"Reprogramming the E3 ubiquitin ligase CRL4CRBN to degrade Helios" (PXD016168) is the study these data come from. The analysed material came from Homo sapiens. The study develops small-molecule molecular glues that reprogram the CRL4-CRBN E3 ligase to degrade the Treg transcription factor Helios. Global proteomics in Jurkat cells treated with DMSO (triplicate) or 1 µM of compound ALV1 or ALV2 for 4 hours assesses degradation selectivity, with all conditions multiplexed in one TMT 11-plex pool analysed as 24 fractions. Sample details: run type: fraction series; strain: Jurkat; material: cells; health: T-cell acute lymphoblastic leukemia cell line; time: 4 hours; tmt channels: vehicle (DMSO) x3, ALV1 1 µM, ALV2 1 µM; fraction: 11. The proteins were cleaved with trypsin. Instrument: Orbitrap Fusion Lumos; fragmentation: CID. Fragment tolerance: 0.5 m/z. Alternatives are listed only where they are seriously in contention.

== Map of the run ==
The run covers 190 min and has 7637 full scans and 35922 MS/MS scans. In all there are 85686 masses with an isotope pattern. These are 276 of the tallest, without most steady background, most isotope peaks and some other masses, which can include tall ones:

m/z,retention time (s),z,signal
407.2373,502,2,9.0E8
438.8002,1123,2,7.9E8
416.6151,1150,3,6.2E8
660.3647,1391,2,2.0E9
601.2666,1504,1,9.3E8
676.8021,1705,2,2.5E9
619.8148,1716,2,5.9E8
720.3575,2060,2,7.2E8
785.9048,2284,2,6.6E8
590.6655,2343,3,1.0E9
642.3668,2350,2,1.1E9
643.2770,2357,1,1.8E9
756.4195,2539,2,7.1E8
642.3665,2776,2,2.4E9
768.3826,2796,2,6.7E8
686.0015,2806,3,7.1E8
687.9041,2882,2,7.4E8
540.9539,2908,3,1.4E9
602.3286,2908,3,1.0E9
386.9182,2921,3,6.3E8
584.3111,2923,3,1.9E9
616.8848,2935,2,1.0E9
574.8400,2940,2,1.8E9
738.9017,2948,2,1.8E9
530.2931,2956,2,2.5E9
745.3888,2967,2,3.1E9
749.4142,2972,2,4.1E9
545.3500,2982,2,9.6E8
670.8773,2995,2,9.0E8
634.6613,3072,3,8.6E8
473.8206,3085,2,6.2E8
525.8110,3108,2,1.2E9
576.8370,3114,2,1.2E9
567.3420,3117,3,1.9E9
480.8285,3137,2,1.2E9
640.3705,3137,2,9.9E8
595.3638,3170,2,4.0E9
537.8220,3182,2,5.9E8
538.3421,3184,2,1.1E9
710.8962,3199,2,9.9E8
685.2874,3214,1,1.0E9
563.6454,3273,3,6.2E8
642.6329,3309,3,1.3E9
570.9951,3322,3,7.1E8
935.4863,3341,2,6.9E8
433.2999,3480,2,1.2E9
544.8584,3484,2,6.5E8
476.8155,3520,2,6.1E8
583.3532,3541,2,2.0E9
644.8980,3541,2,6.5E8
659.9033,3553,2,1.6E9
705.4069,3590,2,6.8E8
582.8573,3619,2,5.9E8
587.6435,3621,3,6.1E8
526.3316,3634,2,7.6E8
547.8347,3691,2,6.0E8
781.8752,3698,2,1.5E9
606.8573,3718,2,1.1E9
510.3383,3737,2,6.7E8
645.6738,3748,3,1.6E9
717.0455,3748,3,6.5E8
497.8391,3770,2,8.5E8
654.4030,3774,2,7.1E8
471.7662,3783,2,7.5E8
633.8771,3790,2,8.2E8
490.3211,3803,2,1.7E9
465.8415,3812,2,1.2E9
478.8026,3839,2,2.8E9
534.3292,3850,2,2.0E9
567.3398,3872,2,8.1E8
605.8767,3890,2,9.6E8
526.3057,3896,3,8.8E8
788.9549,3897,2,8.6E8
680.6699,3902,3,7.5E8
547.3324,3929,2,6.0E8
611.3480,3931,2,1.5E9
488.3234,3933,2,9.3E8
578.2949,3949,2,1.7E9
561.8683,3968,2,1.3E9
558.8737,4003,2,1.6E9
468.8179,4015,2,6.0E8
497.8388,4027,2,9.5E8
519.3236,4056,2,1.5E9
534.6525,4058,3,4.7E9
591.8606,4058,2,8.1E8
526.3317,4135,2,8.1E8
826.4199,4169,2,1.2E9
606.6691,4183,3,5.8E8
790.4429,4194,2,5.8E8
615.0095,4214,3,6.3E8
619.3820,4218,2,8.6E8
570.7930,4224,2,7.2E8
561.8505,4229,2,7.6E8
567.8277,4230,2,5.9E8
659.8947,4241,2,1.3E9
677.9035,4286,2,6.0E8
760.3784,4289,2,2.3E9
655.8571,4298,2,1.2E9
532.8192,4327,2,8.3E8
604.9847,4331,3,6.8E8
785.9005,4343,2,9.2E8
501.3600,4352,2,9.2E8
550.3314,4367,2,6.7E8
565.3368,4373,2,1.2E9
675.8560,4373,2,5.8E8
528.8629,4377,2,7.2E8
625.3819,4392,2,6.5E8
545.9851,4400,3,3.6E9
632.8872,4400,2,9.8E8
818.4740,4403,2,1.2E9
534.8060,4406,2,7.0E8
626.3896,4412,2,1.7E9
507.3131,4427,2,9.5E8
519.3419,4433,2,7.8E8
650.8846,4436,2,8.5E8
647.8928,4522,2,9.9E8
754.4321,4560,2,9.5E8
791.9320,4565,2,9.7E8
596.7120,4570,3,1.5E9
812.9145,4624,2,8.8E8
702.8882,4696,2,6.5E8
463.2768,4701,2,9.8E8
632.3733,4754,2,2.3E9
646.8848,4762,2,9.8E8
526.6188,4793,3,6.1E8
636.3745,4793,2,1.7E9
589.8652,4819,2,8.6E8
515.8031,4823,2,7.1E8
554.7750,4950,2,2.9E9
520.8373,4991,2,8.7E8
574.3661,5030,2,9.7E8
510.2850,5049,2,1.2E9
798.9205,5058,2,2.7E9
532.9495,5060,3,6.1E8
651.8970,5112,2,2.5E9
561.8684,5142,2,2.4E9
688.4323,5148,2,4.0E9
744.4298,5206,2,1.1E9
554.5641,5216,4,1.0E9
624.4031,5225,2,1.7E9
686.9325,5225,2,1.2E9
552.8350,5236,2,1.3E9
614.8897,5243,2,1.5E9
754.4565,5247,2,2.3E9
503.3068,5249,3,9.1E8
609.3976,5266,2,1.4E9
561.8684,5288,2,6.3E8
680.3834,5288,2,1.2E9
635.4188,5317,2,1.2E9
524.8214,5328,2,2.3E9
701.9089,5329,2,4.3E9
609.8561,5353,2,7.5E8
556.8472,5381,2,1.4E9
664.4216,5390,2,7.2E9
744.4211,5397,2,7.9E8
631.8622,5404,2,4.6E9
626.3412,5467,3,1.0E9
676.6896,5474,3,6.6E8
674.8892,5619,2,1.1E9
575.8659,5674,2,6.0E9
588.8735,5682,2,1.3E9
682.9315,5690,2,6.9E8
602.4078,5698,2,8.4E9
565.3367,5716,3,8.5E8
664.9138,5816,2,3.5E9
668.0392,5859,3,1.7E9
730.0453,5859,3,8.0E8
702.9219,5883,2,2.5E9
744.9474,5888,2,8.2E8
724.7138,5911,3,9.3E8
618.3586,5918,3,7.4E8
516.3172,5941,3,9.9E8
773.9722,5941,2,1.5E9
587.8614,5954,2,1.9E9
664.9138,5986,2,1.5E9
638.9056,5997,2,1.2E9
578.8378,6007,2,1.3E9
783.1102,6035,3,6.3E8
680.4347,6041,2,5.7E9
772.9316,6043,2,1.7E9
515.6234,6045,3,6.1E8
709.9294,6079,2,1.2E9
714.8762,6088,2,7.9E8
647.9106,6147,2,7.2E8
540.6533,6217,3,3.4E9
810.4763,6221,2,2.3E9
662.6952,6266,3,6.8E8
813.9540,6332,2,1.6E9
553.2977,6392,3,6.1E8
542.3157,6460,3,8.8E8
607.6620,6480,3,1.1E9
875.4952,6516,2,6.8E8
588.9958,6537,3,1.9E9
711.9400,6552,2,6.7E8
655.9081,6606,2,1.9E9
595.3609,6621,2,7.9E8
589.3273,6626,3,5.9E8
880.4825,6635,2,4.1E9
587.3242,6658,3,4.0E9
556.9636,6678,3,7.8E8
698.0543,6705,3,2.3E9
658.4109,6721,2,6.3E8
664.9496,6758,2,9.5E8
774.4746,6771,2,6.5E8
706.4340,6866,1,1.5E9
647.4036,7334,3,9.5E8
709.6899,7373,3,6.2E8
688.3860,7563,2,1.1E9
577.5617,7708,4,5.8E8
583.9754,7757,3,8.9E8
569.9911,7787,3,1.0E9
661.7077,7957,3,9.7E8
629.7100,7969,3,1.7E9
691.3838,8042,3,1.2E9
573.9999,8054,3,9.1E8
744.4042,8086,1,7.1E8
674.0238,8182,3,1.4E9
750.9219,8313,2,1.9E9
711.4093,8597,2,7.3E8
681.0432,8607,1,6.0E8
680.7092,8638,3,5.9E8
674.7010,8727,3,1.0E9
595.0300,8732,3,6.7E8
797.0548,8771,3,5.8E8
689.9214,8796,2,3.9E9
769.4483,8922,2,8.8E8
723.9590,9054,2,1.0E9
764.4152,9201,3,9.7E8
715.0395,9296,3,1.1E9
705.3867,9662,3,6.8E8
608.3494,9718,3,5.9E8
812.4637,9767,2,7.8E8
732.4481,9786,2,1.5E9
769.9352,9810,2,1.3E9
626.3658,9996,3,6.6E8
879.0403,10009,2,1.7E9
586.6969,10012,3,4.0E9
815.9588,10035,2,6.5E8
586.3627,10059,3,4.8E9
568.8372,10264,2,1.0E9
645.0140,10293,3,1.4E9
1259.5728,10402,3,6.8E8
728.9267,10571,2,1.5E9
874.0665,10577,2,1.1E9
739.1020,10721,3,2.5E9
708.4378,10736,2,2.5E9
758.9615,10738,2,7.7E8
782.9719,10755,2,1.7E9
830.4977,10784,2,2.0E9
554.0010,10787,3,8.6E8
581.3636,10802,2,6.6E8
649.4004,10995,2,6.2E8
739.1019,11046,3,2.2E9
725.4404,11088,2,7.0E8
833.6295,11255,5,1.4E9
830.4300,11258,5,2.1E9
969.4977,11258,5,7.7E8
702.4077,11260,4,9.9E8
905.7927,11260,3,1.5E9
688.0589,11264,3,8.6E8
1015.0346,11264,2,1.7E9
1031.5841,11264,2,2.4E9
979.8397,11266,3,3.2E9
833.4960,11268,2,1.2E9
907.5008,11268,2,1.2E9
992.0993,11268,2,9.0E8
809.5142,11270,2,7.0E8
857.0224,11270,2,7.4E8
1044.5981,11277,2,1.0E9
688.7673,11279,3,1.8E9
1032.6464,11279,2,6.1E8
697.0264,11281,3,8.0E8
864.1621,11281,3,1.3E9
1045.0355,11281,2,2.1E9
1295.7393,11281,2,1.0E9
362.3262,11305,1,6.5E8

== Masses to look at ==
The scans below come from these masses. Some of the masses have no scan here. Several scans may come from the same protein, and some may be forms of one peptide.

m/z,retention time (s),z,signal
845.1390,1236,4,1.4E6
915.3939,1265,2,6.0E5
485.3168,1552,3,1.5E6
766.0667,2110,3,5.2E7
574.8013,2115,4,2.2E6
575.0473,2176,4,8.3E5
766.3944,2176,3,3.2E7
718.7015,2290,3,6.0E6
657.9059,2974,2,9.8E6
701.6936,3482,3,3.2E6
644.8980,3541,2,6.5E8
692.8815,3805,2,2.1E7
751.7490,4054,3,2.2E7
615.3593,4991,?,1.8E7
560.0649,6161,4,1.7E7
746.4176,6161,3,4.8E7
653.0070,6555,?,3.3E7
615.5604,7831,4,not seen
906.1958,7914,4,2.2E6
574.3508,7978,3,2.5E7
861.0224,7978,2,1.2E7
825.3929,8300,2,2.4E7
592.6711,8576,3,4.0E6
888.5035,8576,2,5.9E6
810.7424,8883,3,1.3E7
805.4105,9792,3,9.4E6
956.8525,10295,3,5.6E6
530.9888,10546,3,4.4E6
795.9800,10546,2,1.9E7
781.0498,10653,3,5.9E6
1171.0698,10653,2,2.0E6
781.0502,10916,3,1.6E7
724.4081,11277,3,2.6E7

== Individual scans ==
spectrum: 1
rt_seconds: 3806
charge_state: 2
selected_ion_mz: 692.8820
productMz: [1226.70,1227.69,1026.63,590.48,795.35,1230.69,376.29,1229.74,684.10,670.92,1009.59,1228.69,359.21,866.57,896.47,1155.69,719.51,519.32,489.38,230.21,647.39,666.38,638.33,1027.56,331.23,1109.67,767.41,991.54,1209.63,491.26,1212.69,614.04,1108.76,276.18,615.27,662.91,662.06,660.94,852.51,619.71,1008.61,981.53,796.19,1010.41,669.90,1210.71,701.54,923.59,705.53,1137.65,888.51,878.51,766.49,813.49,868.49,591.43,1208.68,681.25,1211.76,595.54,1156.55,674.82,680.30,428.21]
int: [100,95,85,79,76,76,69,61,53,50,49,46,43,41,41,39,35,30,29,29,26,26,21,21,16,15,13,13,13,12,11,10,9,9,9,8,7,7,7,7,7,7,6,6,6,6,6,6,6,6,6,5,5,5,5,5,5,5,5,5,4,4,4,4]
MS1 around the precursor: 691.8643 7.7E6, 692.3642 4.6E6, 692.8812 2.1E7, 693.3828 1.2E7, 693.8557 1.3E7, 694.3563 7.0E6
ID: [+229.1629]-EC[+57.0215]FETLK[+229.1629]
Confidence: 99%
Runners-up: n/a
Peak annotations: 376.29 = y1, 489.38 = y2, 590.48 = y3, 719.51 = y4, 866.57 = y5, 1026.63 = y6, 359.21 = b1, 519.32 = b2, 666.38 = b3, 795.35 = b4, 896.47 = b5, 1009.59 = b6, 701.54 = y4-H2O, 1008.61 = y6-H2O, 878.51 = b5-H2O, 991.54 = b6-H2O, 331.23 = a1, 491.26 = a2, 638.33 = a3, 767.41 = a4, 868.49 = a5, 981.53 = a6, 684.10 = prec-H2O 2+, 591.43 = y3 13C, 796.19 = b4 13C, 1010.41 = b6 13C, 1027.56 = y6 13C

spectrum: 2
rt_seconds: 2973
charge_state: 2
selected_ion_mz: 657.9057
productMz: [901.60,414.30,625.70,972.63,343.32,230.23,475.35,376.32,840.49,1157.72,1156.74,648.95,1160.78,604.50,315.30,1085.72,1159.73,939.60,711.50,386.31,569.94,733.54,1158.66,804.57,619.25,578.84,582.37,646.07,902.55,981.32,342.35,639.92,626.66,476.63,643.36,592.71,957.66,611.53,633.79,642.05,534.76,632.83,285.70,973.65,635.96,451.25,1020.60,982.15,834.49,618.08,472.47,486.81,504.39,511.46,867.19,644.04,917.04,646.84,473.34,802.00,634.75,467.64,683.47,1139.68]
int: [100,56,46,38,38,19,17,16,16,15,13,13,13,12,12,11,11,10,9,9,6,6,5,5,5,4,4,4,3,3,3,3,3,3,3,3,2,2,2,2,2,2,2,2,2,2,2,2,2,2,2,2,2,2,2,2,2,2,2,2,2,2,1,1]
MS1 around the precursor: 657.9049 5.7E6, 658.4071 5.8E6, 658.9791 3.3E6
ID: [+229.1629]-LAPAEEVK[+229.1629]
Confidence: 99%
Runners-up: n/a
Peak annotations: 376.32 = y1, 475.35 = y2, 604.50 = y3, 733.54 = y4, 804.57 = y5, 901.60 = y6, 451.25 = y6 2+, 972.63 = y7, 343.32 = b1, 414.30 = b2, 582.37 = b4, 711.50 = b5, 840.49 = b6, 939.60 = b7, 315.30 = a1, 386.31 = a2, 648.95 = prec-H2O 2+, 902.55 = y6 13C, 973.65 = y7 13C

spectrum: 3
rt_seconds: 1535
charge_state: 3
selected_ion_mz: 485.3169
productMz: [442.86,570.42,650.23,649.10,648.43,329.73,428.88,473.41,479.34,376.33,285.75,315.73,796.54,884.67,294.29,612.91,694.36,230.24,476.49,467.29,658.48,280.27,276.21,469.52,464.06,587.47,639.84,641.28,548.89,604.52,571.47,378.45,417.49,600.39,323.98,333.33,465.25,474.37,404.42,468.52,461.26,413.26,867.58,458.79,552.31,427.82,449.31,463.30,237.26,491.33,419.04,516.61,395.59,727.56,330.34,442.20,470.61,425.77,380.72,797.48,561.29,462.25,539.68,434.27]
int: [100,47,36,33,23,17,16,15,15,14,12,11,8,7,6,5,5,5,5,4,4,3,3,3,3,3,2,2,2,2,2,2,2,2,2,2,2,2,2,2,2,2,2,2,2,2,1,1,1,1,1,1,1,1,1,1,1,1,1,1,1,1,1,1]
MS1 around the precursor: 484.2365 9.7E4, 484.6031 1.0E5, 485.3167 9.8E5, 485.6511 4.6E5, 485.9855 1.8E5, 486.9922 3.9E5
ID: [+229.1629]-K[+229.1629]APEPPK[+229.1629]
Confidence: 99%
Runners-up: n/a
Peak annotations: 376.33 = y1, 473.41 = y2, 570.42 = y3, 285.75 = y3 2+, 796.54 = y5, 587.47 = b1, 294.29 = b1 2+, 658.48 = b2, 329.73 = b2 2+, 884.67 = b4, 442.86 = b4 2+, 479.34 = prec-H2O 3+, 474.37 = y2 13C, 571.47 = y3 13C, 797.48 = y5 13C

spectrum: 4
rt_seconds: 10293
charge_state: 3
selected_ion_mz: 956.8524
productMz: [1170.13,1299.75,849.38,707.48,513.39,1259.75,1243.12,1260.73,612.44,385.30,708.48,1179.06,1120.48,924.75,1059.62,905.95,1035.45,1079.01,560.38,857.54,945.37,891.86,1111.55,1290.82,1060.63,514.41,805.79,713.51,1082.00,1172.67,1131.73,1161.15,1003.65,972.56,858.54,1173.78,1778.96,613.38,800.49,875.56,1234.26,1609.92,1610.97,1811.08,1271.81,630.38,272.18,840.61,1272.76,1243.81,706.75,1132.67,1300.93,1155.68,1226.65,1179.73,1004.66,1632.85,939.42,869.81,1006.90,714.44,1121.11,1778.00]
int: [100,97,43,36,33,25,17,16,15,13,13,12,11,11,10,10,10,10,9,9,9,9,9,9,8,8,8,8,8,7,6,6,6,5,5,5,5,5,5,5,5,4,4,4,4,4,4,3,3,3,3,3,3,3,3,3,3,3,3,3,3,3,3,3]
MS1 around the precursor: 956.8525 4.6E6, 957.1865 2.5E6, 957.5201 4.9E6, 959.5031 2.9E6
ID: [+229.1629]-TSAAFPAQQQPLQVLSDGSTVQLPR
Confidence: 99%
Runners-up: n/a
Peak annotations: 272.18 = y2, 385.30 = y3, 513.39 = y4, 612.44 = y5, 713.51 = y6, 800.49 = y7, 857.54 = y8, 972.56 = y9, 1059.62 = y10, 1172.67 = y11, 1271.81 = y12, 1609.92 = y15, 805.79 = y15 2+, 869.81 = y16 2+, 560.38 = b4, 707.48 = b5, 875.56 = b7, 1003.65 = b8, 1131.73 = b9, 1259.75 = b10, 849.38 = b14 2+, 905.95 = b15 2+, 1035.45 = b18 2+, 1079.01 = b19 2+, 1179.06 = b21 2+, 1243.12 = b22 2+, 924.75 = y17-H2O 2+, 1120.48 = b20-H2O 2+, 514.41 = y4 13C, 613.38 = y5 13C, 708.48 = b5 13C, 714.44 = y6 13C, 858.54 = y8 13C, 1004.66 = b8 13C, 1060.63 = y10 13C, 1132.67 = b9 13C, 1173.78 = y11 13C, 1260.73 = b10 13C, 1272.76 = y12 13C, 1610.97 = y15 13C

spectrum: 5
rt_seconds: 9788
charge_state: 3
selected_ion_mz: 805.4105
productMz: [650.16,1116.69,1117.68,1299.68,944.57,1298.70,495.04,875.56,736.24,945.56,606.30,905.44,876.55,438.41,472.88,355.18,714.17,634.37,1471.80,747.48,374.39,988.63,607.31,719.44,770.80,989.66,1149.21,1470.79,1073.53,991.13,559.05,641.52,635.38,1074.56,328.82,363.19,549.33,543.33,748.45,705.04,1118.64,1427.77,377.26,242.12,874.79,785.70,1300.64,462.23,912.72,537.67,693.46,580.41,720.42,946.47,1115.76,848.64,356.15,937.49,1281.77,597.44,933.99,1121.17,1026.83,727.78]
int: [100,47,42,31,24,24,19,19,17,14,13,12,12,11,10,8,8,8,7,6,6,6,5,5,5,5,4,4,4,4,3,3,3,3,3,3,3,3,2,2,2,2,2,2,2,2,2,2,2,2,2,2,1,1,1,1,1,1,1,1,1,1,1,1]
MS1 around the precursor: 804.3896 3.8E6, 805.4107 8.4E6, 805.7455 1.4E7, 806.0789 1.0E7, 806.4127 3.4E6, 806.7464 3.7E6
ID: [+229.1629]-FPC[+57.0215]LQLQPQEPQIGGEGMR
Confidence: 99%
Runners-up: n/a
Peak annotations: 363.19 = y3, 549.33 = y5, 606.30 = y6, 719.44 = y7, 944.57 = y9, 472.88 = y9 2+, 1073.53 = y10, 1298.70 = y12, 650.16 = y12 2+, 714.17 = y13 2+, 377.26 = b1, 634.37 = b3, 747.48 = b4, 875.56 = b5, 438.41 = b5 2+, 988.63 = b6, 495.04 = b6 2+, 1116.69 = b7, 1470.79 = b10, 736.24 = b10 2+, 905.44 = b13 2+, 705.04 = y13-H2O 2+, 607.31 = y6 13C, 635.38 = b3 13C, 720.42 = y7 13C, 748.45 = b4 13C, 876.55 = b5 13C, 945.56 = y9 13C, 989.66 = b6 13C, 1074.56 = y10 13C, 1117.68 = b7 13C

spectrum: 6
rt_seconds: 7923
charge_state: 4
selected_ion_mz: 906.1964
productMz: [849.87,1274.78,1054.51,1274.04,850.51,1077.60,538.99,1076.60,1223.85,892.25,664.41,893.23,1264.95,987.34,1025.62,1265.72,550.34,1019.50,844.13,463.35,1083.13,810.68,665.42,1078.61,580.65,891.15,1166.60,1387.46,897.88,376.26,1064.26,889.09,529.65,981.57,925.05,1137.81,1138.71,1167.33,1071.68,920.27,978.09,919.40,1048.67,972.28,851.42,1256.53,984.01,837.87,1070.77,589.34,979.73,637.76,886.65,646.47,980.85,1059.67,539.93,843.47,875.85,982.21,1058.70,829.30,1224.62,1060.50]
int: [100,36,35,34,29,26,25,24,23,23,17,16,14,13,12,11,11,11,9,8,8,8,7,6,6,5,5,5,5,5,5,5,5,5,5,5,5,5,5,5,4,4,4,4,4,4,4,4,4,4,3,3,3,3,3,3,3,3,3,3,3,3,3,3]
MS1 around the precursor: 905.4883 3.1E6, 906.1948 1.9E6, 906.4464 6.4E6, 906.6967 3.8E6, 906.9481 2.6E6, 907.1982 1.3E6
ID: [+229.1629]-HQVFNASLQDHIYPSC[+57.0215]FGNTPEWNSSK[+229.1629]
Confidence: 99%
Runners-up: n/a
Peak annotations: 376.26 = y1, 463.35 = y2, 550.34 = y3, 664.41 = y4, 850.51 = y5, 1076.60 = y7, 538.99 = y7 2+, 892.25 = b13 2+, 984.01 = b15 2+, 1064.26 = b16 2+, 1137.81 = b17 2+, 1274.04 = b20 2+, 849.87 = b20 3+, 1059.67 = y7-NH3, 1264.95 = b20-H2O 2+ or b20-NH3 2+, 665.42 = y4 13C, 851.42 = y5 13C

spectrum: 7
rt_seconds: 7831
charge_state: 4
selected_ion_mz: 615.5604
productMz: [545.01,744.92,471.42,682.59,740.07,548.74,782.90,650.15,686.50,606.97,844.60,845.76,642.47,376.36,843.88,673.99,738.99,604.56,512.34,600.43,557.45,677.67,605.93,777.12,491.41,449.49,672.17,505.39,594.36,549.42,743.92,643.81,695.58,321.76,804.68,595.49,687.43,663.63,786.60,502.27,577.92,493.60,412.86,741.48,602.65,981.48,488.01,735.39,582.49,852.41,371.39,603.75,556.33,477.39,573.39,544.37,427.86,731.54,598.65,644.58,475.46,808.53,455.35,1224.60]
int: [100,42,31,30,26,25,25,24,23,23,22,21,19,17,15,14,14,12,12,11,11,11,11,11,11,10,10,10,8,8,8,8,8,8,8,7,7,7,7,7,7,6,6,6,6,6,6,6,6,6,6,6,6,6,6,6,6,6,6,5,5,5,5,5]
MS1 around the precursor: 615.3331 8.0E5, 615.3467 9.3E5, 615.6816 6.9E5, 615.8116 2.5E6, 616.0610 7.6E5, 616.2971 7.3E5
ID: LNFHPDQEDQFFSLVHEK[+229.1629]
Confidence: 99%
Runners-up: n/a
Peak annotations: 376.36 = y1, 505.39 = y2, 642.47 = y3, 321.76 = y3 2+, 741.48 = y4, 371.39 = y4 2+, 427.86 = y5 2+, 471.42 = y6 2+, 545.01 = y7 2+, 682.59 = y9 2+, 740.07 = y10 2+, 804.68 = y11 2+, 650.15 = y14 3+, 744.92 = y16 3+, 782.90 = y17 3+, 512.34 = b4, 852.41 = b7, 981.48 = b8, 491.41 = b8 2+, 548.74 = b9 2+, 1224.60 = b10, 686.50 = b11 2+

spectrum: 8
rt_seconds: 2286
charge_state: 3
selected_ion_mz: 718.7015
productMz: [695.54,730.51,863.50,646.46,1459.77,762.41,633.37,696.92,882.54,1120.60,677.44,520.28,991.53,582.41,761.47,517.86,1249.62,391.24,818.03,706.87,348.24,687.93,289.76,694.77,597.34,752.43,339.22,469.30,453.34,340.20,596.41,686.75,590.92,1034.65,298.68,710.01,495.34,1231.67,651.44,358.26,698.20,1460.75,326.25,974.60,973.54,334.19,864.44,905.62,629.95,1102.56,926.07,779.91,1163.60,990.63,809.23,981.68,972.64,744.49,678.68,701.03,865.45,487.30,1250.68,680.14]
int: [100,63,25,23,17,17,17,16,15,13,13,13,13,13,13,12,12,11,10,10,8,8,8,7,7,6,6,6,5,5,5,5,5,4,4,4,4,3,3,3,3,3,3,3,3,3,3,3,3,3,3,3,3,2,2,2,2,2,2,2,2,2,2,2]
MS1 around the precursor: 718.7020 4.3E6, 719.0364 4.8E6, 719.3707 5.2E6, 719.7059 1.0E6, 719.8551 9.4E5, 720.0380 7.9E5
ID: [+229.1629]-QHTVPLEEQTELESER
Confidence: 99%
Runners-up: n/a
Peak annotations: 391.24 = y3, 520.28 = y4, 633.37 = y5, 762.41 = y6, 863.50 = y7, 991.53 = y8, 1120.60 = y9, 1249.62 = y10, 1459.77 = y12, 730.51 = y12 2+, 779.91 = y13 2+, 358.26 = b1, 495.34 = b2, 596.41 = b3, 695.54 = b4, 348.24 = b4 2+, 905.62 = b6, 453.34 = b6 2+, 1034.65 = b7, 517.86 = b7 2+, 1163.60 = b8, 582.41 = b8 2+, 646.46 = b9 2+, 696.92 = b10 2+, 761.47 = b11 2+, 818.03 = b12 2+, 882.54 = b13 2+, 926.07 = b14 2+, 990.63 = b15 2+, 744.49 = y6-H2O, 973.54 = y8-H2O, 487.30 = y8-H2O 2+, 1102.56 = y9-H2O, 677.44 = b4-H2O, 687.93 = b10-H2O 2+, 752.43 = b11-H2O 2+, 981.68 = b15-H2O 2+, 864.44 = y7 13C, 1250.68 = y10 13C, 1460.75 = y12 13C

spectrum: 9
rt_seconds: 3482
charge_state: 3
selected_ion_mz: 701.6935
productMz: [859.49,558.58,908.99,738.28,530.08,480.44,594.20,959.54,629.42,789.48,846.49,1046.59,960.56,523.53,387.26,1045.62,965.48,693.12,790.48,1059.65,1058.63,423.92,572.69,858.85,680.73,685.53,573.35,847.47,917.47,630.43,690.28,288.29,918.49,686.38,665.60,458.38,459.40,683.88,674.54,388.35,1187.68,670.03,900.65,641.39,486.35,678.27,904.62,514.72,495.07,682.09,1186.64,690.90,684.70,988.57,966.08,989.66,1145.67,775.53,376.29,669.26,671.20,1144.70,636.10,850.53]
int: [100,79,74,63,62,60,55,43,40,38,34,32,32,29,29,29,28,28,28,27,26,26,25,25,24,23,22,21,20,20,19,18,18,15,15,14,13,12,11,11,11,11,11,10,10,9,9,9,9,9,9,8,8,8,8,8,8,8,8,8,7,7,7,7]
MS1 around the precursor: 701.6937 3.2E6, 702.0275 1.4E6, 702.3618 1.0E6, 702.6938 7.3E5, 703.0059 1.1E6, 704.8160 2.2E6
ID: [+229.1629]-QQC[+57.0215]EAIVGAQC[+57.0215]GNAVLR
Confidence: 99%
Runners-up: n/a
Peak annotations: 288.29 = y2, 387.26 = y3, 458.38 = y4, 629.42 = y6, 789.48 = y7, 917.47 = y8, 988.57 = y9, 495.07 = y9 2+, 1045.62 = y10, 523.53 = y10 2+, 1144.70 = y11, 486.35 = b2, 775.53 = b4, 846.49 = b5, 959.54 = b6, 480.44 = b6 2+, 1058.63 = b7, 530.08 = b7 2+, 558.58 = b8 2+, 1186.64 = b9, 594.20 = b9 2+, 738.28 = b11 2+, 630.43 = y6 13C, 847.47 = b5 13C, 960.56 = b6 13C

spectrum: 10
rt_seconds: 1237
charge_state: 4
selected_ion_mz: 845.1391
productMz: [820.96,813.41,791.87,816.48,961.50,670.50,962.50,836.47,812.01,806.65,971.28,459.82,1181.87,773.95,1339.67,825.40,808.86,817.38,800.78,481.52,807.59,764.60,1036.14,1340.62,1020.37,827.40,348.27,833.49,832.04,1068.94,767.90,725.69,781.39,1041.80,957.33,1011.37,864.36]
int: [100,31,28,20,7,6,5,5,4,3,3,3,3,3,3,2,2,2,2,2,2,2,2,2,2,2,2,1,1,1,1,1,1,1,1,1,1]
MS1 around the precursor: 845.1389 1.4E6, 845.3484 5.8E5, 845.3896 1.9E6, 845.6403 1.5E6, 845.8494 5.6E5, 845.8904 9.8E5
ID: unidentified

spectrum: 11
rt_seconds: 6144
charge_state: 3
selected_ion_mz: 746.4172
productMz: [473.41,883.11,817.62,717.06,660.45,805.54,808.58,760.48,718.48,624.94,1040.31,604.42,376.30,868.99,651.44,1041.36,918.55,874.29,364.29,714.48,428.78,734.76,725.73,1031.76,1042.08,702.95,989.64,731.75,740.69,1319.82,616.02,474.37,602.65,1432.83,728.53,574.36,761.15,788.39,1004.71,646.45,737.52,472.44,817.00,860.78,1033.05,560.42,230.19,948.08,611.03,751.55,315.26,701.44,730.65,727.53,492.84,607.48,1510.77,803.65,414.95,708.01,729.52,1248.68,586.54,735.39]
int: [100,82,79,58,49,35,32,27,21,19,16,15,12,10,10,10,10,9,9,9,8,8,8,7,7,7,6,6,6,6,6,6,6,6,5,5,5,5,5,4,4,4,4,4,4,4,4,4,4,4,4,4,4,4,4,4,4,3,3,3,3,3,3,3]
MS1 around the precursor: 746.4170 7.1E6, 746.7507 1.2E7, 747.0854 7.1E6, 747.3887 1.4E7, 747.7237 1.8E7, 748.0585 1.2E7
ID: [+229.1629]-IIRDEQYTALSNMPK[+229.1629]
Confidence: 99%
Runners-up: n/a
Peak annotations: 376.30 = y1, 473.41 = y2, 604.42 = y3, 718.48 = y4, 805.54 = y5, 918.55 = y6, 989.64 = y7, 1510.77 = y11, 948.08 = y14 2+, 727.53 = b4, 364.29 = b4 2+, 428.78 = b5 2+, 492.84 = b6 2+, 574.36 = b7 2+, 1248.68 = b8, 624.94 = b8 2+, 1319.82 = b9, 660.45 = b9 2+, 1432.83 = b10, 717.06 = b10 2+, 760.48 = b11 2+, 817.62 = b12 2+, 883.11 = b13 2+, 701.44 = y4-NH3, 788.39 = y5-NH3, 616.02 = b8-H2O 2+, 651.44 = b9-H2O 2+, 708.01 = b10-H2O 2+, 751.55 = b11-H2O 2+, 808.58 = b12-H2O 2+, 874.29 = b13-H2O 2+, 315.26 = a1, 474.37 = y2 13C

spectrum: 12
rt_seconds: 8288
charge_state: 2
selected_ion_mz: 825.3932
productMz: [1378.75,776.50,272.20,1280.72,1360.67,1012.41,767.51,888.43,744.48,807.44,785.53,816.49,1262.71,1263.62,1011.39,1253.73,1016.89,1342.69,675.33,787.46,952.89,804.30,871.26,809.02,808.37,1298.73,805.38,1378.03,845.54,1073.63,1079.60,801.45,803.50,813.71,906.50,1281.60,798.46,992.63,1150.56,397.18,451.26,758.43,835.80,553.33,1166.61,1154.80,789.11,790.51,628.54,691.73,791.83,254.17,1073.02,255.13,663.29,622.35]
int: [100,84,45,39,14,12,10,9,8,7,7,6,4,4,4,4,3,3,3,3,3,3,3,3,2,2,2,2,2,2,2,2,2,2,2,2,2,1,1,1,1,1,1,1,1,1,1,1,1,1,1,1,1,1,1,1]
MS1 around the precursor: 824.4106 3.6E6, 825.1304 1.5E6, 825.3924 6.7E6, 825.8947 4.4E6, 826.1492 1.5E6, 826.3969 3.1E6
ID: [+229.1629]-S[+79.9663]SSSFTPFIDPR
Confidence: 95%
Runners-up: n/a
Peak annotations: 272.20 = y2, 744.48 = y6, 1253.73 = y11, 805.38 = b5, 1150.56 = b8, 1263.62 = b9, 1378.75 = b10, 787.46 = b5-H2O, 888.43 = b6-H2O, 1280.72 = b10-H3PO4, 1360.67 = b10-H2O, 776.50 = prec-H3PO4 2+, 816.49 = prec-H2O 2+, 1281.60 = b10-H3PO4 13C

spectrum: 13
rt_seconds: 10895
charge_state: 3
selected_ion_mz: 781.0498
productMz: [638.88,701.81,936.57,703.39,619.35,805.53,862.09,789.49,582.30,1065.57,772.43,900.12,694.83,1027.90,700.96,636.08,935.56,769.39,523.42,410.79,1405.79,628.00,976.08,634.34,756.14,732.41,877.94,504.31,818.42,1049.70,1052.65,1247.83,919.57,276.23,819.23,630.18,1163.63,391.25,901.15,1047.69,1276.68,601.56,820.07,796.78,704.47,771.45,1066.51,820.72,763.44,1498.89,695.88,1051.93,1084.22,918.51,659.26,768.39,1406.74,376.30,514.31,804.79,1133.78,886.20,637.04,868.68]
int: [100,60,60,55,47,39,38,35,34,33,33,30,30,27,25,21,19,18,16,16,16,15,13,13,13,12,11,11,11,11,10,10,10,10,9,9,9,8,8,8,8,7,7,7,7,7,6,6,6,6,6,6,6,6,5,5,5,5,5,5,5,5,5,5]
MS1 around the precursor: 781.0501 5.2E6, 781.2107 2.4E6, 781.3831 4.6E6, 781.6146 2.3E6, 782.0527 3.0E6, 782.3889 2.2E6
ID: [+229.1629]-DGPC[+57.0215]IYNNLEFGIDLDTR
Confidence: 99%
Runners-up: n/a
Peak annotations: 276.23 = y2, 391.25 = y3, 504.31 = y4, 619.35 = y5, 732.41 = y6, 789.49 = y7, 936.57 = y8, 1065.57 = y9, 659.26 = b4, 772.43 = b5, 935.56 = b6, 1049.70 = b7, 1163.63 = b8, 582.30 = b8 2+, 1276.68 = b9, 638.88 = b9 2+, 1405.79 = b10, 703.39 = b10 2+, 805.53 = b12 2+, 862.09 = b13 2+, 976.08 = b15 2+, 1084.22 = b17 2+, 771.45 = y7-H2O, 630.18 = b9-H2O 2+, 919.57 = b14 2+ or y8-NH3, 1066.51 = y9 13C

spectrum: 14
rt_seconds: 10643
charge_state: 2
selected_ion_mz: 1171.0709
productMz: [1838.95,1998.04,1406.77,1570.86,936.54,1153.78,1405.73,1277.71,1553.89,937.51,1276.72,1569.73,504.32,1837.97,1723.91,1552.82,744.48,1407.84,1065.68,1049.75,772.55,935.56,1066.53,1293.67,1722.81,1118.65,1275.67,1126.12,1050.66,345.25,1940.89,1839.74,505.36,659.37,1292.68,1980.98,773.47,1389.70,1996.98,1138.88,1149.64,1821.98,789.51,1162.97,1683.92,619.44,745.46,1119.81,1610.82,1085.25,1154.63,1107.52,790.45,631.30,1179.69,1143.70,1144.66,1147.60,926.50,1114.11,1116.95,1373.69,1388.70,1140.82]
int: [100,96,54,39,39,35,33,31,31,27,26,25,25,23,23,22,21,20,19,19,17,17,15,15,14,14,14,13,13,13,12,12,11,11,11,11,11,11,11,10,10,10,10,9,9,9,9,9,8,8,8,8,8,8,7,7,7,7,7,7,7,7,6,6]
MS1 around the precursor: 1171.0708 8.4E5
Same neutral mass as scan 13, in a different charge state, but 4 min earlier. Recurring here: scan 13's b7, b9, b10, y4, y5, y7, y8 and y9.
ID: [+229.1629]-DGPC[+57.0215]IYNNLEFGIDLDTR
Confidence: 98%
Runners-up: n/a
Peak annotations: 504.32 = y4, 619.44 = y5, 789.51 = y7, 936.54 = y8, 1065.68 = y9, 1292.68 = y11, 1406.77 = y12, 1569.73 = y13, 1996.98 = y17, 345.25 = b1, 659.37 = b4, 772.55 = b5, 935.56 = b6, 1049.75 = b7, 1276.72 = b9, 1405.73 = b10, 1552.82 = b11, 1722.81 = b13, 1837.97 = b14, 1275.67 = y11-NH3, 1389.70 = y12-NH3, 631.30 = a4, 744.48 = a5, 1162.97 = prec-NH3 2+, 505.36 = y4 13C, 773.47 = b5 13C, 937.51 = y8 13C, 1050.66 = b7 13C, 1066.53 = y9 13C, 1407.84 = y12 13C

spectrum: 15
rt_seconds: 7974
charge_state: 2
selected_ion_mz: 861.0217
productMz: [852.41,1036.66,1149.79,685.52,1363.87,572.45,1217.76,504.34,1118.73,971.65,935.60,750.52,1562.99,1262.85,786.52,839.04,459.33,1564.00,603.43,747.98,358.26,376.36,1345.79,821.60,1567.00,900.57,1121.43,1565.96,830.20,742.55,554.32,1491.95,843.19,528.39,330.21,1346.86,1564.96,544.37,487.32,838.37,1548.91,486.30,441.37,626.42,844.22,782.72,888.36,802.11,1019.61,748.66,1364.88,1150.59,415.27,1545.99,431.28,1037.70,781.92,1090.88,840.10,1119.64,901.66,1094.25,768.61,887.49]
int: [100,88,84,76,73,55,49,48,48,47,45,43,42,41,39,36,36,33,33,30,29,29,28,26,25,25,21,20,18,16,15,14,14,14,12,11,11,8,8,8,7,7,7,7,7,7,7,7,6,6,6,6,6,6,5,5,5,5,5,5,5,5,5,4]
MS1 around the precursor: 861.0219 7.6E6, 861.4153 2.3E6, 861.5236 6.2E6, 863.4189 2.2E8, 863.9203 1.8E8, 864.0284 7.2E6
ID: [+229.1629]-QTLLTNAFVQK[+229.1629]
Confidence: 99%
Runners-up: n/a
Peak annotations: 376.36 = y1, 504.34 = y2, 603.43 = y3, 750.52 = y4, 821.60 = y5, 935.60 = y6, 1036.66 = y7, 1149.79 = y8, 1262.85 = y9, 1363.87 = y10, 358.26 = b1, 459.33 = b2, 572.45 = b3, 685.52 = b4, 786.52 = b5, 900.57 = b6, 971.65 = b7, 1118.73 = b8, 1217.76 = b9, 1345.79 = b10, 486.30 = y2-H2O, 487.32 = y2-NH3, 1019.61 = y7-NH3, 441.37 = b2-H2O, 554.32 = b3-H2O, 768.61 = b5-H2O, 330.21 = a1, 431.28 = a2, 544.37 = a3, 852.41 = prec-H2O 2+, 901.66 = b6 13C, 1037.70 = y7 13C, 1119.64 = b8 13C, 1150.59 = y8 13C, 1364.88 = y10 13C

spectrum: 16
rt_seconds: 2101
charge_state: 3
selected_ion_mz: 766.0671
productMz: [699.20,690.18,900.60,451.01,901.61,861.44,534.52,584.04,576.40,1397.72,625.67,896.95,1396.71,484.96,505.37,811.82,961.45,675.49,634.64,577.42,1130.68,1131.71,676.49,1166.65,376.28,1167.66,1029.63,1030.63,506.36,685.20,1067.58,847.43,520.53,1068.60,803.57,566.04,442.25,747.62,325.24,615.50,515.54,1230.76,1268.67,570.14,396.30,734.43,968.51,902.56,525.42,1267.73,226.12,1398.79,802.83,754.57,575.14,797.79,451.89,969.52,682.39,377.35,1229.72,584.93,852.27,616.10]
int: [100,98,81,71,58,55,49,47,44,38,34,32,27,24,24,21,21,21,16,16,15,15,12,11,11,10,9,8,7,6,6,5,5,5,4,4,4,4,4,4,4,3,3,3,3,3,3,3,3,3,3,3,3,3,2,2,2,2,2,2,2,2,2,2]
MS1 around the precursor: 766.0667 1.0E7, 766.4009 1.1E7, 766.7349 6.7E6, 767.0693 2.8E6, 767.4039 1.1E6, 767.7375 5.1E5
ID: [+229.1629]-GHEENGDVVTEPQVAEK[+229.1629]
Confidence: 99%
Runners-up: n/a
Peak annotations: 376.28 = y1, 505.37 = y2, 576.40 = y3, 675.49 = y4, 803.57 = y5, 900.60 = y6, 451.01 = y6 2+, 1029.63 = y7, 515.54 = y7 2+, 1130.68 = y8, 566.04 = y8 2+, 1229.72 = y9, 615.50 = y9 2+, 682.39 = b4, 968.51 = b7, 484.96 = b7 2+, 1067.58 = b8, 534.52 = b8 2+, 1166.65 = b9, 584.04 = b9 2+, 1267.73 = b10, 634.64 = b10 2+, 1396.71 = b11, 699.20 = b11 2+, 747.62 = b12 2+, 811.82 = b13 2+, 961.45 = b16 2+, 396.30 = a2, 377.35 = y1 13C, 506.36 = y2 13C, 577.42 = y3 13C, 901.61 = y6 13C, 1068.60 = b8 13C, 1167.66 = b9 13C

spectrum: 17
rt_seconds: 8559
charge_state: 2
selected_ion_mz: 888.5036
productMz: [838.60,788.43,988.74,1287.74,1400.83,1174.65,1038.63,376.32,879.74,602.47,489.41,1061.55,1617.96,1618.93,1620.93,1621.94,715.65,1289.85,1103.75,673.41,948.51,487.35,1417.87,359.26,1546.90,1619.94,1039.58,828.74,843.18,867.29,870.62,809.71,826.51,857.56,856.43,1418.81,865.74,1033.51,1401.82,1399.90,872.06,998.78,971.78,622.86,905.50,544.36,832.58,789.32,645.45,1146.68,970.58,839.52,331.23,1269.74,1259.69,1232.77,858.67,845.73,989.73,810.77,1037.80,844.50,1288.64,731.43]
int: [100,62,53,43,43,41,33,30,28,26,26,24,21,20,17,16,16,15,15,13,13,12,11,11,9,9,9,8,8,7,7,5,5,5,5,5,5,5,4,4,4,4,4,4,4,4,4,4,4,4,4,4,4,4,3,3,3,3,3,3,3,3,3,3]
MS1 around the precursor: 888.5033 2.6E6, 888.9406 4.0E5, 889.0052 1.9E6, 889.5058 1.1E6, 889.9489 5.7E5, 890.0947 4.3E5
ID: [+229.1629]-EQGEDC[+57.0215]LLLLK[+229.1629]
Confidence: 99%
Runners-up: n/a
Peak annotations: 376.32 = y1, 489.41 = y2, 602.47 = y3, 715.65 = y4, 828.74 = y5, 988.74 = y6, 1103.75 = y7, 1232.77 = y8, 1289.85 = y9, 1417.87 = y10, 359.26 = b1, 487.35 = b2, 544.36 = b3, 673.41 = b4, 788.43 = b5, 948.51 = b6, 1061.55 = b7, 1174.65 = b8, 1287.74 = b9, 1400.83 = b10, 971.78 = y6-NH3, 1399.90 = y10-H2O, 1269.74 = b9-H2O, 331.23 = a1, 1033.51 = a7, 1146.68 = a8, 1259.69 = a9, 879.74 = prec-H2O 2+, 789.32 = b5 13C, 989.73 = y6 13C, 1288.64 = b9 13C, 1401.82 = b10 13C, 1418.81 = y10 13C

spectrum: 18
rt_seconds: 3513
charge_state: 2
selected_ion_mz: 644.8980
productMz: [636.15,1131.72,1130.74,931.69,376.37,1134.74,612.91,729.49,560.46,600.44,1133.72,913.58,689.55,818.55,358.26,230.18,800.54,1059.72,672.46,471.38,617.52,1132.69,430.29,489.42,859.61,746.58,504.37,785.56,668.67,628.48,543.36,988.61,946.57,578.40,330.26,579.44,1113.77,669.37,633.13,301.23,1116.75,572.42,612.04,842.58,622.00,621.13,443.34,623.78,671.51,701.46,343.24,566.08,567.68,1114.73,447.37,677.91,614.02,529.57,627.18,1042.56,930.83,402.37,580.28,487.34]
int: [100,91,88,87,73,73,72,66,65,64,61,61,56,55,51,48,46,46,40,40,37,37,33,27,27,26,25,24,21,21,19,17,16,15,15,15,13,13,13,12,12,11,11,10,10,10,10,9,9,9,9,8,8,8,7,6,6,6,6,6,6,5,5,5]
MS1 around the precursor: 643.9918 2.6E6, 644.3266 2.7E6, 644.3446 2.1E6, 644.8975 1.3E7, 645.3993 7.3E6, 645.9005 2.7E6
ID: [+229.1629]-QLEEALK[+229.1629]
Confidence: 80%
Runners-up: something else, probability 20%
Peak annotations: 376.37 = y1, 489.42 = y2, 560.46 = y3, 689.55 = y4, 818.55 = y5, 931.69 = y6, 358.26 = b1, 471.38 = b2, 600.44 = b3, 729.49 = b4, 800.54 = b5, 913.58 = b6, 543.36 = y3-NH3, 671.51 = y4-H2O, 330.26 = a1, 443.34 = a2, 572.42 = a3, 701.46 = a4, 636.15 = prec-H2O 2+

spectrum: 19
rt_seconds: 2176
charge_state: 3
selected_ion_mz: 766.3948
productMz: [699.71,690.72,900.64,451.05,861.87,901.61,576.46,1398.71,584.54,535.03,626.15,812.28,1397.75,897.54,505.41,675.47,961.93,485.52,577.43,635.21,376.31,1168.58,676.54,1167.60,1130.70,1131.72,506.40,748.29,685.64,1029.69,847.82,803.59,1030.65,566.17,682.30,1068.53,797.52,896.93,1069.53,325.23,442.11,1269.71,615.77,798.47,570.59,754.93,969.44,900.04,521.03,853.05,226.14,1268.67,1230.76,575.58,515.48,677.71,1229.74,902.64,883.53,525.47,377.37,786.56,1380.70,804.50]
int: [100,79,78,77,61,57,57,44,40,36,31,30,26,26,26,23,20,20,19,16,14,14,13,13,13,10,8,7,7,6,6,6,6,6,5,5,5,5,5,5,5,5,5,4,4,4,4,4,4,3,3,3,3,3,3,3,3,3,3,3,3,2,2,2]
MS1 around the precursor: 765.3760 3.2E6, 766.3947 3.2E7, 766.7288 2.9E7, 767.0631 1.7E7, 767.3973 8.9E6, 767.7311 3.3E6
Compared with scan 16, this peptide measures about 0.98 Da heavier. The peaks in common include that scan's y5, y6, y6 2+, y7, y7 2+, y8, y8 2+ and y9.
ID: [+229.1629]-GHEEN[+0.9840]GDVVTEPQVAEK[+229.1629]
Confidence: 98%
Runners-up: n/a
Peak annotations: 376.31 = y1, 505.41 = y2, 576.46 = y3, 675.47 = y4, 803.59 = y5, 900.64 = y6, 451.05 = y6 2+, 1029.69 = y7, 515.48 = y7 2+, 1130.70 = y8, 566.17 = y8 2+, 1229.74 = y9, 682.30 = b4, 797.52 = b5, 969.44 = b7, 485.52 = b7 2+, 1068.53 = b8, 535.03 = b8 2+, 1167.60 = b9, 584.54 = b9 2+, 1268.67 = b10, 635.21 = b10 2+, 1397.75 = b11, 699.71 = b11 2+, 812.28 = b13 2+, 861.87 = b14 2+, 896.93 = b15 2+, 961.93 = b16 2+, 786.56 = y5-NH3, 883.53 = y6-NH3, 626.15 = b10-H2O 2+, 1380.70 = b11-NH3, 525.47 = a3, 377.37 = y1 13C, 506.40 = y2 13C, 577.43 = y3 13C, 676.54 = y4 13C, 804.50 = y5 13C, 901.61 = y6 13C, 1131.72 = y8 13C

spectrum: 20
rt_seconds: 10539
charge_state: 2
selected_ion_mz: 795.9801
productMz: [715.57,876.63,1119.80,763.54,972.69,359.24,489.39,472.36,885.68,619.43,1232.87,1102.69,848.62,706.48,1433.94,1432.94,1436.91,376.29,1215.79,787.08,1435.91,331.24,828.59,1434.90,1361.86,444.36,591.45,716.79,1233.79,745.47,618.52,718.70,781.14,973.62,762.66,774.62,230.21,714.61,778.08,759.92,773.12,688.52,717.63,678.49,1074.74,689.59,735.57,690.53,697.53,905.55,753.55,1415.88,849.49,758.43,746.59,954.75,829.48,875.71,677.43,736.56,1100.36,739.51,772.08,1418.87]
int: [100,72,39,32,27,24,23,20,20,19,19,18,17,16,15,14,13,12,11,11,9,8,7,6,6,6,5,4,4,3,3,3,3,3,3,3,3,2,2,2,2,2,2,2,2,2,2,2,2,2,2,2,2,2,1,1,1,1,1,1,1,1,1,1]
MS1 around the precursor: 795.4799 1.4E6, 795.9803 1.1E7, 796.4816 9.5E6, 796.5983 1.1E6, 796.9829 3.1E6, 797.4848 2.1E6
ID: [+229.1629]-EIFSGLPELK[+229.1629]
Confidence: 99%
Runners-up: n/a
Peak annotations: 376.29 = y1, 489.39 = y2, 618.52 = y3, 715.57 = y4, 828.59 = y5, 885.68 = y6, 972.69 = y7, 1119.80 = y8, 1232.87 = y9, 359.24 = b1, 472.36 = b2, 619.43 = b3, 706.48 = b4, 763.54 = b5, 876.63 = b6, 973.62 = b7, 1102.69 = b8, 1215.79 = b9, 688.52 = b4-H2O, 745.47 = b5-H2O, 331.24 = a1, 444.36 = a2, 591.45 = a3, 848.62 = a6, 787.08 = prec-H2O 2+, 746.59 = b5-H2O 13C, 829.48 = y5 13C, 1233.79 = y9 13C

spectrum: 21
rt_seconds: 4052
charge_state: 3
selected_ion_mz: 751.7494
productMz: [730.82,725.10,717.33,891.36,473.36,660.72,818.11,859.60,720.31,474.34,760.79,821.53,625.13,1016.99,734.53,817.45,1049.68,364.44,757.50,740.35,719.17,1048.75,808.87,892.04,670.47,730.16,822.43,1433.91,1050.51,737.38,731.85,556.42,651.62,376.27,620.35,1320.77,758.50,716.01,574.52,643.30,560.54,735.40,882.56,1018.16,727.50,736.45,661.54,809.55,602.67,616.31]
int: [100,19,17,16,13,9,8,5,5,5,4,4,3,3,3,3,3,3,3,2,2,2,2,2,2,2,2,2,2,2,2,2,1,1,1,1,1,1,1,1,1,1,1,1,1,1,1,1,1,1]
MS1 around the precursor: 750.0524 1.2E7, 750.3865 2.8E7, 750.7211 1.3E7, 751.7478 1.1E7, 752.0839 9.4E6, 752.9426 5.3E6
Compared with scan 11, the neutral mass is about 16.00 Da heavier. Shared peaks include that scan's b4 2+, b8 2+, b9 2+, b11 2+, b12 2+ and y2. Moved by the same mass, divided by the ion's charge: scan 11's b13 2+ to 891.36, y4 to 734.53.
ID: [+229.1629]-IIRDEQYTALSNM[+15.9949]PK[+229.1629]
Confidence: 99%
Runners-up: n/a
Peak annotations: 473.36 = y2, 734.53 = y4, 364.44 = b4 2+, 625.13 = b8 2+, 660.72 = b9 2+, 760.79 = b11 2+, 817.45 = b12 2+, 891.36 = b13 2+, 717.33 = b10 2+ or y4-NH3, 474.34 = y2 13C, 735.40 = y4 13C

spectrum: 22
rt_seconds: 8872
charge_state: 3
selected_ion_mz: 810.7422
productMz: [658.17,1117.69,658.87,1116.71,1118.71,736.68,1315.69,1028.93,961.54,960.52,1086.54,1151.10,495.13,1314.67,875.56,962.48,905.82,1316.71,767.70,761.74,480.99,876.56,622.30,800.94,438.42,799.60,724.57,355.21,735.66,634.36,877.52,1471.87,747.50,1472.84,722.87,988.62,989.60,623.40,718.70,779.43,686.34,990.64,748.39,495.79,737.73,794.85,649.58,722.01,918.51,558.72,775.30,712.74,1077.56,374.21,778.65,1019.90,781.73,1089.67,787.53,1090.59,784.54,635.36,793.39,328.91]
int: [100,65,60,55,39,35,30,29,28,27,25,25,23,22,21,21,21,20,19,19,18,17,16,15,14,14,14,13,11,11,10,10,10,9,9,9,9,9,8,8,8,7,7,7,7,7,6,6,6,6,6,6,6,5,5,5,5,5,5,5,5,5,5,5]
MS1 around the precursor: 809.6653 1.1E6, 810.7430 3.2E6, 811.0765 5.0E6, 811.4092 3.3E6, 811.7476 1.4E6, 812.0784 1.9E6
Relative to scan 5, the neutral mass is about 16.00 Da heavier. Shared peaks include that scan's b3, b4, b5, b5 2+, b6 and b7. Moved by the same mass, divided by the ion's charge: scan 5's y6 to 622.30, y9 to 960.52, y9 2+ to 480.99, y10 to 1089.67, y12 to 1314.67.
ID: [+229.1629]-FPC[+57.0215]LQLQPQEPQIGGEGM[+15.9949]R
Confidence: 99%
Runners-up: n/a
Peak annotations: 622.30 = y6, 960.52 = y9, 480.99 = y9 2+, 1089.67 = y10, 1314.67 = y12, 658.17 = y12 2+, 722.01 = y13 2+, 778.65 = y14 2+, 634.36 = b3, 747.50 = b4, 875.56 = b5, 438.42 = b5 2+, 988.62 = b6, 1116.71 = b7, 784.54 = b11 2+, 635.36 = b3 13C

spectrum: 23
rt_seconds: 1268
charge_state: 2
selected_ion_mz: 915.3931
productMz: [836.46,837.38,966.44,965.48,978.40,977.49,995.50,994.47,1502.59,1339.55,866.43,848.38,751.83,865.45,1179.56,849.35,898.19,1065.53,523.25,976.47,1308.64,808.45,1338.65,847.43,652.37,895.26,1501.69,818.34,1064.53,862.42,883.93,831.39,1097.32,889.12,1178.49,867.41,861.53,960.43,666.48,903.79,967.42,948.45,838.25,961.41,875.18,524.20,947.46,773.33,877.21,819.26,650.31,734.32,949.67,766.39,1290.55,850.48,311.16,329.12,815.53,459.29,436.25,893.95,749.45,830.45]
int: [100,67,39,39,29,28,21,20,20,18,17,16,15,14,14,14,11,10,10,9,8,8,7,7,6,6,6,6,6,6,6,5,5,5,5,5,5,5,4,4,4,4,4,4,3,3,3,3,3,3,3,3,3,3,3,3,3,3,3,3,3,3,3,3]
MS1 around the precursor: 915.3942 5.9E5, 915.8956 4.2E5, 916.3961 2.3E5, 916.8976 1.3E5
ID: NTIYC[+57.0215]NVEPSESNM[+15.9949]R
Confidence: 99%
Runners-up: n/a
Peak annotations: 436.25 = y3, 523.25 = y4, 836.46 = y7, 965.48 = y8, 1064.53 = y9, 1338.65 = y11, 1501.69 = y12, 329.12 = b3, 766.39 = b6, 865.45 = b7, 994.47 = b8, 818.34 = y7-H2O, 947.46 = y8-H2O, 948.45 = y8-NH3, 311.16 = b3-H2O, 749.45 = b6-NH3, 847.43 = b7-H2O, 848.38 = b7-NH3, 976.47 = b8-H2O, 977.49 = b8-NH3, 1290.55 = b11-NH3, 524.20 = y4 13C, 819.26 = y7-H2O 13C, 837.38 = y7 13C

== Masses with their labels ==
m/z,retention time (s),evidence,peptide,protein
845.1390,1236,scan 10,no label,-
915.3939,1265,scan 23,NTIYC[+57.0215]NVEPSESNM[+15.9949]R,MED12
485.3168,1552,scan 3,[+229.1629]-K[+229.1629]APEPPK[+229.1629],MED12
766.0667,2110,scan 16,[+229.1629]-GHEENGDVVTEPQVAEK[+229.1629],ABCF2
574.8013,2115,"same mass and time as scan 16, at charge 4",[+229.1629]-GHEENGDVVTEPQVAEK[+229.1629],ABCF2
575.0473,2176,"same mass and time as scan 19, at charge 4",[+229.1629]-GHEEN[+0.9840]GDVVTEPQVAEK[+229.1629],ABCF2
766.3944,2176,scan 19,[+229.1629]-GHEEN[+0.9840]GDVVTEPQVAEK[+229.1629],ABCF2
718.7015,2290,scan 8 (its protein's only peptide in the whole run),[+229.1629]-QHTVPLEEQTELESER,OSBPL5 (rests on one peptide)
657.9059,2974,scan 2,[+229.1629]-LAPAEEVK[+229.1629],MNT
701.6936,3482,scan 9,[+229.1629]-QQC[+57.0215]EAIVGAQC[+57.0215]GNAVLR,NSUN6
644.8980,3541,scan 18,[+229.1629]-QLEEALK[+229.1629] (uncertain),-
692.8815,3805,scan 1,[+229.1629]-EC[+57.0215]FETLK[+229.1629],MNT
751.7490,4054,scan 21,[+229.1629]-IIRDEQYTALSNM[+15.9949]PK[+229.1629],LNPEP
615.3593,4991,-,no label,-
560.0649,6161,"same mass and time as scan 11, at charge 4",[+229.1629]-IIRDEQYTALSNMPK[+229.1629],LNPEP
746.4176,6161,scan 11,[+229.1629]-IIRDEQYTALSNMPK[+229.1629],LNPEP
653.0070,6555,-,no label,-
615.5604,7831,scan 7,LNFHPDQEDQFFSLVHEK[+229.1629],TBRG4
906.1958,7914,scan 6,[+229.1629]-HQVFNASLQDHIYPSC[+57.0215]FGNTPEWNSSK[+229.1629],FAM193A
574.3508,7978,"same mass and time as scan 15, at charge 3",[+229.1629]-QTLLTNAFVQK[+229.1629],KNTC1
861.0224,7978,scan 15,[+229.1629]-QTLLTNAFVQK[+229.1629],KNTC1
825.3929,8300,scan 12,[+229.1629]-S[+79.9663]SSSFTPFIDPR,MAP4K4
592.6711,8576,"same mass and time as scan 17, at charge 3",[+229.1629]-EQGEDC[+57.0215]LLLLK[+229.1629],KNTC1
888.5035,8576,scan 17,[+229.1629]-EQGEDC[+57.0215]LLLLK[+229.1629],KNTC1
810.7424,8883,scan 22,[+229.1629]-FPC[+57.0215]LQLQPQEPQIGGEGM[+15.9949]R,NSUN6
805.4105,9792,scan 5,[+229.1629]-FPC[+57.0215]LQLQPQEPQIGGEGMR,NSUN6
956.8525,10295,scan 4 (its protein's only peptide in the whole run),[+229.1629]-TSAAFPAQQQPLQVLSDGSTVQLPR,EP400P1 (rests on one peptide)
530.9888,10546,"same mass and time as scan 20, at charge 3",[+229.1629]-EIFSGLPELK[+229.1629],NSUN6
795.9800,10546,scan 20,[+229.1629]-EIFSGLPELK[+229.1629],NSUN6
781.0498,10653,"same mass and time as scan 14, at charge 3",[+229.1629]-DGPC[+57.0215]IYNNLEFGIDLDTR,ABCF2
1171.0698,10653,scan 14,[+229.1629]-DGPC[+57.0215]IYNNLEFGIDLDTR,ABCF2
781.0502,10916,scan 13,[+229.1629]-DGPC[+57.0215]IYNNLEFGIDLDTR,ABCF2
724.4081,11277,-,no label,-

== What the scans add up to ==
- Scans 1 and 2: 2 peptides of Max-binding protein MNT (MNT, Q99583). These scans cover residues 201-208 and 238-244 of its 582 residues.
- Scans 3 and 23: 2 peptides of Mediator of RNA polymerase II transcription subunit 12 (MED12, Q93074). These scans cover residues 1002-1016 and 1762-1768 of its 2177 residues.
- Scans 5, 9, 20 and 22: 3 peptides of tRNA (cytosine(72)-C(5))-methyltransferase NSUN6 (NSUN6, Q8TEA1). These scans cover residues 110-126, 183-192 and 391-409 of its 469 residues.
- Scans 13, 14, 16 and 19: 2 peptides of ATP-binding cassette sub-family F member 2 (ABCF2, Q9UG63). These scans cover residues 26-42 and 408-425 of its 623 residues.
- Scans 15 and 17: 2 peptides of Kinetochore-associated protein 1 (KNTC1, P50748). These scans cover residues 117-127 and 906-916 of its 2209 residues.